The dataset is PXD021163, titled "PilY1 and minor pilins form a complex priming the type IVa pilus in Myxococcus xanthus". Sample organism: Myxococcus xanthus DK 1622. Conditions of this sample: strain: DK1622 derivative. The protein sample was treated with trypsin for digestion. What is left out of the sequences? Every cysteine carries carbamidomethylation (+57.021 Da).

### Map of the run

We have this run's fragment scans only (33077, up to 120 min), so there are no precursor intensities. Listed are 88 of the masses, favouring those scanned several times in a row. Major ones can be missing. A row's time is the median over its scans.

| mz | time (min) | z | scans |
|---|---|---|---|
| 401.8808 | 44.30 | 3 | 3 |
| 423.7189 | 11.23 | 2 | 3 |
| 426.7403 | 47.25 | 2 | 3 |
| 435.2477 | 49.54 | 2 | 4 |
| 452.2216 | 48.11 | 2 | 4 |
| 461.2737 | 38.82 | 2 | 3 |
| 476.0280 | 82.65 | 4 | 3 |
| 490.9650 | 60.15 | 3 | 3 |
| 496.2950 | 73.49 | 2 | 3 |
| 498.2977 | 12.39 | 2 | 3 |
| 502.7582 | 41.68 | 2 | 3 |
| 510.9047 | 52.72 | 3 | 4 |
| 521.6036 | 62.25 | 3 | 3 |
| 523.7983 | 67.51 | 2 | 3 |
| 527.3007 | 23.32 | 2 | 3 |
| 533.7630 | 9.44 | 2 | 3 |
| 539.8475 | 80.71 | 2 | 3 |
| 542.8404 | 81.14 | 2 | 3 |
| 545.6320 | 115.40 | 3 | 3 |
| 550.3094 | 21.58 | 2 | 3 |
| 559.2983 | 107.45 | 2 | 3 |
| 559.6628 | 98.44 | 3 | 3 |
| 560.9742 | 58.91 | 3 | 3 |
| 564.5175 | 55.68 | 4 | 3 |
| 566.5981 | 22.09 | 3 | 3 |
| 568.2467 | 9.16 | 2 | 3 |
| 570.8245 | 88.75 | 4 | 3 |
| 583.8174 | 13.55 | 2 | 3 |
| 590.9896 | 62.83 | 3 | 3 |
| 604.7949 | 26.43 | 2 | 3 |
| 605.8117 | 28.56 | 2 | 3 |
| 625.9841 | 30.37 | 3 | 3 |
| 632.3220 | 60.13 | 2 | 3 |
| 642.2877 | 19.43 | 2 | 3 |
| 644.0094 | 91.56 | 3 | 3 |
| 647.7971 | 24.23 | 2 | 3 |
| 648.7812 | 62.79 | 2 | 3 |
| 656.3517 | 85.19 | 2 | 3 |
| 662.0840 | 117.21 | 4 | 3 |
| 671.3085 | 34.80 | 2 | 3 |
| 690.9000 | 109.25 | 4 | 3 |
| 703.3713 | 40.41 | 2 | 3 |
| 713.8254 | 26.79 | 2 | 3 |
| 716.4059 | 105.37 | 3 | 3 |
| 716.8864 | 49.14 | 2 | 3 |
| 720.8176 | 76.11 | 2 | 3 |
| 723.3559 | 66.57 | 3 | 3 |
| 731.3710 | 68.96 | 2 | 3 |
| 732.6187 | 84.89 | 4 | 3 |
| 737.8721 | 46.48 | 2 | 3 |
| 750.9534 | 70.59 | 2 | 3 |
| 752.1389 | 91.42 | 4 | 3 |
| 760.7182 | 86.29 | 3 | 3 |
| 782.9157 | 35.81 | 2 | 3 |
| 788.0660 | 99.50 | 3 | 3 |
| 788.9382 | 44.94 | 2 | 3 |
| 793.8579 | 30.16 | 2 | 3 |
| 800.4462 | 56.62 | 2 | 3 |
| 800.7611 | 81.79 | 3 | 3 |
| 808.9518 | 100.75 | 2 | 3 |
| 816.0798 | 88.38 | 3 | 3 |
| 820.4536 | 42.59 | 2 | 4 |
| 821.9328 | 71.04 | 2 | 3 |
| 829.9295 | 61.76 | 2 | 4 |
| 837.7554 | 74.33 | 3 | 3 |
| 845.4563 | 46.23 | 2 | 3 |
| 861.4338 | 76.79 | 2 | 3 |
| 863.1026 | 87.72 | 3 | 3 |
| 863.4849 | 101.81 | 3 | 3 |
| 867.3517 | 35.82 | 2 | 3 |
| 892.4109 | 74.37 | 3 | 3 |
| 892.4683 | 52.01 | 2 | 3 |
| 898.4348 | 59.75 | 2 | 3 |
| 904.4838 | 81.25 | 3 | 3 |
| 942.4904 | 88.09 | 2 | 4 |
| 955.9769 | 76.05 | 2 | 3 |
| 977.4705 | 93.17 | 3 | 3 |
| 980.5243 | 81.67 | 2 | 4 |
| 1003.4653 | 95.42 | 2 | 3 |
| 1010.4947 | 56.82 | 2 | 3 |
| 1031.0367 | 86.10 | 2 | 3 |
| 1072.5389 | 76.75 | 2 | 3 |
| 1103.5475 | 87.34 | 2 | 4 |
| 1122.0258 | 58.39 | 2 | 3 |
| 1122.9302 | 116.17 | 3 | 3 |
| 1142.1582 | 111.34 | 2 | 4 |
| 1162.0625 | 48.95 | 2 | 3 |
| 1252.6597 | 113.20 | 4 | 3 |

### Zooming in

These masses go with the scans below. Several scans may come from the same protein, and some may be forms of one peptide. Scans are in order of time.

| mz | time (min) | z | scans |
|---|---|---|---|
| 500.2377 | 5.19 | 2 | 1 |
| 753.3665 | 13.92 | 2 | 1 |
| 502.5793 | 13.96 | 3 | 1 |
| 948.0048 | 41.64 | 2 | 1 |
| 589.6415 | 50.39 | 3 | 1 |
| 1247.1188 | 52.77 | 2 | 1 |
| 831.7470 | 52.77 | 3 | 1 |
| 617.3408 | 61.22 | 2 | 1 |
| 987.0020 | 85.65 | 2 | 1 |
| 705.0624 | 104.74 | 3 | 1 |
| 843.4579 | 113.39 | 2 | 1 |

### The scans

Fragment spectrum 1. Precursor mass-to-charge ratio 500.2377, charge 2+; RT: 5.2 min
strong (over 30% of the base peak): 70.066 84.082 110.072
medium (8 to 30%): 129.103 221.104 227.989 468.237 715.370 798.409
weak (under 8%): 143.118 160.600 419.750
Peak annotations:
70.066: Imm-P
110.072: Imm-H
221.104: b2-CH4SO
468.237: p-CH4SO++
715.370: y7
798.409: y8-CH4SO
Possible identities:
  HM(ox)AESGPVR - 0.60
From: Uncharacterized protein (MXAN_1475, Q1DC91), if the peptide is right

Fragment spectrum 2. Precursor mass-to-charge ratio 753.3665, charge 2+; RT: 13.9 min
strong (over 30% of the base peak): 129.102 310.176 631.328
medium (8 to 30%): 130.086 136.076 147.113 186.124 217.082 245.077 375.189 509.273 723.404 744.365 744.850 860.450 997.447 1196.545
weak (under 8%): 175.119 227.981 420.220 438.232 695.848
Peak annotations:
129.102: y1-H2O
130.086: y1-NH3
136.076: Imm-Y
147.113: y1
186.124: int GK
217.082: a2
245.077: b2
310.176: y2
420.220: y3-H2O
438.232: y3
509.273: y4
631.328: y11++
695.848: y12++
723.404: y6
744.365: p-H2O++
744.850: p-NH3++
860.450: y7
997.447: b9
1196.545: b11
Possible identities:
  DESGKEHTLAQYK - 0.99
From: Thioredoxin domain-containing protein (MXAN_0290, Q1DFK3)

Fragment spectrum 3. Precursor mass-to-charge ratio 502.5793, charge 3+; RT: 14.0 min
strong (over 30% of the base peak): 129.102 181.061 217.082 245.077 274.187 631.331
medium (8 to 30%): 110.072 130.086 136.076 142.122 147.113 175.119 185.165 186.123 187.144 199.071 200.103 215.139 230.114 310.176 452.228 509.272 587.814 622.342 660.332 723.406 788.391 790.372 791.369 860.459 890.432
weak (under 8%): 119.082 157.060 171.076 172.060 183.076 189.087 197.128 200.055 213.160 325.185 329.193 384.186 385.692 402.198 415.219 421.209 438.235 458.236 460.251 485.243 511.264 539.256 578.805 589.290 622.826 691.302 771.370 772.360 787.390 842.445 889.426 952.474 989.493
Same neutral mass as scan 2, at another charge and at about the same time. Recurring here: scan 2's b2, y1, y2, y3, y4, y6, y7 and y11++.
Peak annotations:
110.072: Imm-H
129.102: y1-H2O
130.086: y1-NH3
136.076: Imm-Y
147.113: y1
186.123: int GK
200.103: int AQ
217.082: a2
245.077: b2
310.176: y2
402.198: int ESGK
421.209: y3-NH3
438.235: y3
452.228: int GKEH
509.272: y4
578.805: y10-H2O++
587.814: y10++
631.331: y11++
723.406: y6
842.445: y7-H2O
860.459: y7
Possible identities:
  DESGKEHTLAQYK - 0.99
From: Thioredoxin domain-containing protein (MXAN_0290, Q1DFK3)
Probably co-isolated: ITQAEADVR, charge 2, m/z 501.76; its peaks: y1 175.119, b2 215.139, y2 274.187, y4 460.251, y5 589.290, y6 660.332, y7 788.391

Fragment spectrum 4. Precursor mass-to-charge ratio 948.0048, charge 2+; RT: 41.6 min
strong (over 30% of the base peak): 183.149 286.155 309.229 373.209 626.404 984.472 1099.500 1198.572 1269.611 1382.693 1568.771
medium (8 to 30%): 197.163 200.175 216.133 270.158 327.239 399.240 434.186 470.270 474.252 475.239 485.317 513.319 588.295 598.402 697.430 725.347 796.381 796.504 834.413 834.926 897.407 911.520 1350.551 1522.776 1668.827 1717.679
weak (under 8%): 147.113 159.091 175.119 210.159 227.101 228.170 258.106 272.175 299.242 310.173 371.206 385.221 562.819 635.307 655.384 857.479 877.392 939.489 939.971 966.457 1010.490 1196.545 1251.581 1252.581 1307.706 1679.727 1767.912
Peak annotations:
147.113: y1
159.091: Imm-W
200.175: a2
210.159: b2-H2O
227.101: int PE
228.170: b2
286.155: int VW
299.242: a3
309.229: b3-H2O
327.239: b3
371.206: int WLA
373.209: y3
385.221: int VVW
399.240: int VWL
474.252: y4
513.319: b4
588.295: y5
598.402: a5
626.404: b5
635.307: y12++
697.430: b6
725.347: y6
796.381: y7
796.504: b7
834.413: y15++
911.520: b8
939.489: p-NH3++
966.457: y9-H2O
984.472: y9
1099.500: y10
1198.572: y11
1251.581: y12-H2O
1252.581: y12-NH3
1269.611: y12
1307.706: b12
1382.693: y13
1522.776: b14
1568.771: y14
Possible identities:
  KVVWLAVDSTAHNTPEK - 0.99
From: Thioredoxin domain-containing protein (MXAN_0290, Q1DFK3)

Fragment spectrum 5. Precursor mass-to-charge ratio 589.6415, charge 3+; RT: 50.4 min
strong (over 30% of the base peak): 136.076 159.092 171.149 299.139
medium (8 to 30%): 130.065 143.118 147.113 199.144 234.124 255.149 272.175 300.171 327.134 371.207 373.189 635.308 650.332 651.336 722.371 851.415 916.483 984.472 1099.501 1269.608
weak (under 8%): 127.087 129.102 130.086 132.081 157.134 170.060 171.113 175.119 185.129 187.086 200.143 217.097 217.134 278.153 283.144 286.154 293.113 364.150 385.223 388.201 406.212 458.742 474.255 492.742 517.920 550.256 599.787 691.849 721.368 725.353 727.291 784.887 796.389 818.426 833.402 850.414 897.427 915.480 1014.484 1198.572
Compared with scan 4, the neutral mass is about 128.09 Da lighter. Recurring here: scan 4's y4, y6, y7, y9, y10, y11, y12 and y12++. Moved by the same mass: that scan's b3 to 199.144 (b2 here), b4 to 385.223 (b3 here).
Peak annotations:
129.102: y1-H2O
130.086: y1-NH3
147.113: y1
159.092: Imm-W
171.149: a2
199.144: b2
371.207: int WLA
385.223: b3
474.255: y4
492.742: y9++
550.256: y10++
599.787: y11++
635.308: y12++
691.849: y13++
725.353: y6
784.887: y14++
796.389: y7
984.472: y9
1099.501: y10
1198.572: y11
1269.608: y12
Possible identities:
  VVWLAVDSTAHNTPEK - 0.99
From: Thioredoxin domain-containing protein (MXAN_0290, Q1DFK3)
Probably co-isolated: YYEAPFQMK, charge 2, m/z 588.77; its peaks: y2 278.153, b2 327.134, y3 406.212, y5 650.332, y6 721.368, y7 850.414

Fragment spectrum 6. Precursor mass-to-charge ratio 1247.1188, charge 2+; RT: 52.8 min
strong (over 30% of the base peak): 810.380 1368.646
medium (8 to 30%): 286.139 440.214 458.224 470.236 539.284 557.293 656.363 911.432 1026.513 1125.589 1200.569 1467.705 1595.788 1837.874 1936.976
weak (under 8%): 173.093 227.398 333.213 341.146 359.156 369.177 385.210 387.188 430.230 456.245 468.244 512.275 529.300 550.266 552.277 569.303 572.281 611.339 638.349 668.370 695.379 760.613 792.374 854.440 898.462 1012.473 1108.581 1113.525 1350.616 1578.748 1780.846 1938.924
Peak annotations:
173.093: b2
286.139: int AVD
333.213: y3
369.177: b4-H2O
385.210: int VDAV
387.188: b4
430.230: a5
440.214: b5-H2O
458.224: b5
529.300: a6
539.284: b6-H2O
550.266: y5
557.293: b6
638.349: b7-H2O
656.363: b7
695.379: b8-H2O
792.374: y7-H2O
810.380: y7
898.462: b10
911.432: y8
1012.473: y9
1026.513: b11
1113.525: y10
1125.589: b12
1200.569: y11
1350.616: y13-H2O
1368.646: y13
1467.705: y14
1578.748: y15-NH3
1595.788: y15
1780.846: y17
1837.874: y18
Possible identities:
  TAVDAVVGGQQVPASTTTPYGCSVK - 0.99
From: Thioredoxin domain-containing protein (MXAN_0290, Q1DFK3)

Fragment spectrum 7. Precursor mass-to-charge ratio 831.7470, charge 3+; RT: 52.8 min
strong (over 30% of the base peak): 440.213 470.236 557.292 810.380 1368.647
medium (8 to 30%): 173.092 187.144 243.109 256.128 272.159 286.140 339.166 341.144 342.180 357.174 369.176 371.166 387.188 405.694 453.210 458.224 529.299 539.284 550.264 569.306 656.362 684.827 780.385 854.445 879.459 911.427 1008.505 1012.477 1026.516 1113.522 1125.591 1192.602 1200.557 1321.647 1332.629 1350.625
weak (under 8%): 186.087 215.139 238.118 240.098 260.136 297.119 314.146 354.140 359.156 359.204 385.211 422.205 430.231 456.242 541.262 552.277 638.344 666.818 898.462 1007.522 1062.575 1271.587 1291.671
Same neutral mass as scan 6, at another charge and at about the same time. Shared peaks include that scan's b12, y5, y7, y8, y9, y10, y11 and y13.
Peak annotations:
173.092: b2
186.087: int GQ
238.118: y4-H2O++
243.109: int GGQ
256.128: int PAS
272.159: b3
286.140: int AVD
314.146: int GQQ
342.180: int VGGQ
357.174: int AVDA
369.176: b4-H2O
371.166: int GGQQ
385.211: int VDAV
387.188: b4
405.694: y7++
430.231: a5
440.213: b5-H2O
458.224: b5
529.299: a6
539.284: b6-H2O
550.264: y5
557.292: b6
638.344: b7-H2O
656.362: b7
684.827: y13++
810.380: y7
898.462: b10
911.427: y8
1008.505: b11-H2O
1012.477: y9
1026.516: b11
1113.522: y10
1125.591: b12
1200.557: y11
1271.587: y12
1350.625: y13-H2O
1368.647: y13
Possible identities:
  TAVDAVVGGQQVPASTTTPYGCSVK - 0.99
From: Thioredoxin domain-containing protein (MXAN_0290, Q1DFK3)

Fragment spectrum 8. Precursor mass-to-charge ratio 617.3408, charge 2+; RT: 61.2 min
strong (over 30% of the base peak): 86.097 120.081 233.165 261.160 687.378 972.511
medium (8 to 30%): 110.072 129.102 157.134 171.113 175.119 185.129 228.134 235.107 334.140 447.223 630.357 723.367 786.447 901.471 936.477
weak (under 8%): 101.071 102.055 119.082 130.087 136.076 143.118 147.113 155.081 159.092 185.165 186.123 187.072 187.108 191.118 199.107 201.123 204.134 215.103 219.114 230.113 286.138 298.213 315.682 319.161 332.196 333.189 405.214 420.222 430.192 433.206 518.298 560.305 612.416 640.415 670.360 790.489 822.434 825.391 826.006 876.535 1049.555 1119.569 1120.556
Peak annotations:
86.097: Imm-L/I
101.071: Imm-Q
129.102: y1-H2O
130.087: y1-NH3
136.076: Imm-Y
147.113: y1
157.134: a2
185.129: b2
186.123: y2-H2O
187.108: y2-NH3
204.134: y2
298.213: b3
319.161: y3
405.214: int YLQ
430.192: y4-NH3
447.223: y4
560.305: y5
723.367: y6
822.434: y7
936.477: y8
1049.555: y9
Possible identities:
  ALINVYLQDGK - 0.90
From: Uncharacterized protein (MXAN_1475, Q1DC91)
Probably co-isolated: LFADVGPLSSAR, charge 2, m/z 616.84; its peaks: y1 175.119, b2 261.160, b3 332.196, y3 333.189, y4 420.222, y6 630.357, y7 687.378, y8 786.447, y9 901.471, y10 972.511

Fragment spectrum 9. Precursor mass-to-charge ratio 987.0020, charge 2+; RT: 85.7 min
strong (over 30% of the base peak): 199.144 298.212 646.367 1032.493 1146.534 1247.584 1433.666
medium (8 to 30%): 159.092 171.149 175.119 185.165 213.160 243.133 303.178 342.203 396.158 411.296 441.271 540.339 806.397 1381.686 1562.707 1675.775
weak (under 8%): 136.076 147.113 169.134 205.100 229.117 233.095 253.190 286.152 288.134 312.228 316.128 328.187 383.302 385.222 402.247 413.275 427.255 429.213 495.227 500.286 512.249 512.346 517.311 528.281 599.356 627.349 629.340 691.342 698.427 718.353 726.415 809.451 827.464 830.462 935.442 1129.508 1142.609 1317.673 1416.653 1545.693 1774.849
Peak annotations:
159.092: Imm-W
171.149: a2
175.119: y1
185.165: int VL-CO
199.144: b2
213.160: int VL
243.133: int LE
286.152: y2-NH3
288.134: int WT
298.212: b3
303.178: y2
312.228: int VVL
316.128: int EW
342.203: int VLE
383.302: a4
385.222: y3-NH3
402.247: y3
411.296: b4
429.213: int LEW
441.271: int VVLE
512.346: a5
528.281: int VLEW
540.339: b5
629.340: y5-NH3
646.367: y5
698.427: a6
726.415: b6
806.397: y6
809.451: b7-H2O
827.464: b7
935.442: y7
1032.493: y8
1129.508: y9-NH3
1146.534: y9
1247.584: y10
1433.666: y11
1562.707: y12
1675.775: y13
1774.849: y14
Possible identities:
  VVVLEWTNPECPFVQR - 0.99
From: Thioredoxin domain-containing protein (MXAN_0290, Q1DFK3)

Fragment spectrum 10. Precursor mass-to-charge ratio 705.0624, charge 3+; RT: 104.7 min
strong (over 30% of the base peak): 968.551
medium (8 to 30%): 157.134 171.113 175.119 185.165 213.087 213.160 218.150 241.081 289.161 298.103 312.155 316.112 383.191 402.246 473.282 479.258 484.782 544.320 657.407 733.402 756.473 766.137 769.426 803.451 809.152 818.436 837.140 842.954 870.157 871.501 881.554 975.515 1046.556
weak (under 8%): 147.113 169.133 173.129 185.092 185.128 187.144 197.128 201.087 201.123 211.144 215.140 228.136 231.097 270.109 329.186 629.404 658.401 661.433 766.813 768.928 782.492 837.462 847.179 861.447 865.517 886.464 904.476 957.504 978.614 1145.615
Peak annotations:
157.134: int LA-CO
169.133: int VP-CO
171.113: b2
175.119: y1
185.092: int PD-CO
185.128: int LA
185.165: int VL-CO
197.128: int VP
213.087: int PD
213.160: int VL
228.136: int LGG
289.161: y3
312.155: int VPD
383.191: int AVPD
402.246: y4
473.282: y5
479.258: b9-H2O++
484.782: y10++
544.320: y6
657.407: y7
756.473: y8
871.501: y9
886.464: b8-H2O
904.476: b8
957.504: b9-H2O
968.551: y10
975.515: b9
1046.556: b10
1145.615: b11
Possible identities:
  AVEKLEFSAAVPDVLAALGGR - 0.99
From: Isochorismatase family protein (MXAN_2947, Q1D866)

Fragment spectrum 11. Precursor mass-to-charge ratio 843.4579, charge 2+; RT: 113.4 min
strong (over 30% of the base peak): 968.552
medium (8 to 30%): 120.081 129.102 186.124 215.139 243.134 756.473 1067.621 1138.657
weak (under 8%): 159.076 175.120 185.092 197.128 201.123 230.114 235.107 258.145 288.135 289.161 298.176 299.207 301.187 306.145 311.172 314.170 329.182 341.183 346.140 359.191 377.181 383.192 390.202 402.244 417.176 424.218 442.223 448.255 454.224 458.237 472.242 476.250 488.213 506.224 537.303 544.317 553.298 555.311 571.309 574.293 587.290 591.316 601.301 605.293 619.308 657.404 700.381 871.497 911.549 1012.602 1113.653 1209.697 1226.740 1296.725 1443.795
Against scan 10, this peptide measures about 427.26 Da lighter. The peaks in common include that scan's y1, y3, y4, y6, y7, y8, y9 and y10.
Peak annotations:
120.081: Imm-F
175.120: y1
197.128: int VP
215.139: a2
230.114: int SAA
235.107: int FS
243.134: b2
288.135: int FSA-H2O
289.161: y3
306.145: int FSA
329.182: int SAAV
377.181: int FSAA
383.192: int AVPD
390.202: b3
402.244: y4
544.317: y6
591.316: a6
601.301: b6-H2O
619.308: b6
657.404: y7
756.473: y8
871.497: y9
968.552: y10
1067.621: y11
1138.657: y12
1209.697: y13
1296.725: y14
1443.795: y15
Possible identities:
  LEFSAAVPDVLAALGGR - 0.90
From: Isochorismatase family protein (MXAN_2947, Q1D866)
Probably co-isolated: TGVTTLTTAALELLGKP, charge 2, m/z 843.49; its peaks: b2 159.076, b3 258.145, y3 301.187, b4 359.191, y9 911.549, y10 1012.602, y11 1113.653, y12 1226.740

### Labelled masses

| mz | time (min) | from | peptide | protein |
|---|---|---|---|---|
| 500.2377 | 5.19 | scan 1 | HM(ox)AESGPVR (uncertain) | Uncharacterized protein (Q1DC91), if the peptide is right |
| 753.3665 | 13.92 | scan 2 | DESGKEHTLAQYK | Thioredoxin domain-containing protein (Q1DFK3) |
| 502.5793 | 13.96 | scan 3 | DESGKEHTLAQYK | Thioredoxin domain-containing protein (Q1DFK3) |
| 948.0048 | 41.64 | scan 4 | KVVWLAVDSTAHNTPEK | Thioredoxin domain-containing protein (Q1DFK3) |
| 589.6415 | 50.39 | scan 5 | VVWLAVDSTAHNTPEK | Thioredoxin domain-containing protein (Q1DFK3) |
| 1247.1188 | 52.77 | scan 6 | TAVDAVVGGQQVPASTTTPYGCSVK | Thioredoxin domain-containing protein (Q1DFK3) |
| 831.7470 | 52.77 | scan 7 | TAVDAVVGGQQVPASTTTPYGCSVK | Thioredoxin domain-containing protein (Q1DFK3) |
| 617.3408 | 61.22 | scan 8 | ALINVYLQDGK | Uncharacterized protein (Q1DC91) |
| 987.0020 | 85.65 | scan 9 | VVVLEWTNPECPFVQR | Thioredoxin domain-containing protein (Q1DFK3) |
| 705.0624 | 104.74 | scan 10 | AVEKLEFSAAVPDVLAALGGR | Isochorismatase family protein (Q1D866) |
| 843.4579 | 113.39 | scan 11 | LEFSAAVPDVLAALGGR | Isochorismatase family protein (Q1D866) |

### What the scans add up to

- Scans 2, 3, 4, 5, 6, 7 and 9: 5 peptides of Thioredoxin domain-containing protein (MXAN_0290, Q1DFK3). These scans cover residues 36-48, 51-66, 84-100 and 166-190 of its 193 residues.
- Scans 10 and 11: 2 peptides of Isochorismatase family protein (MXAN_2947, Q1D866). These scans cover residues 79-99 of its 183 residues.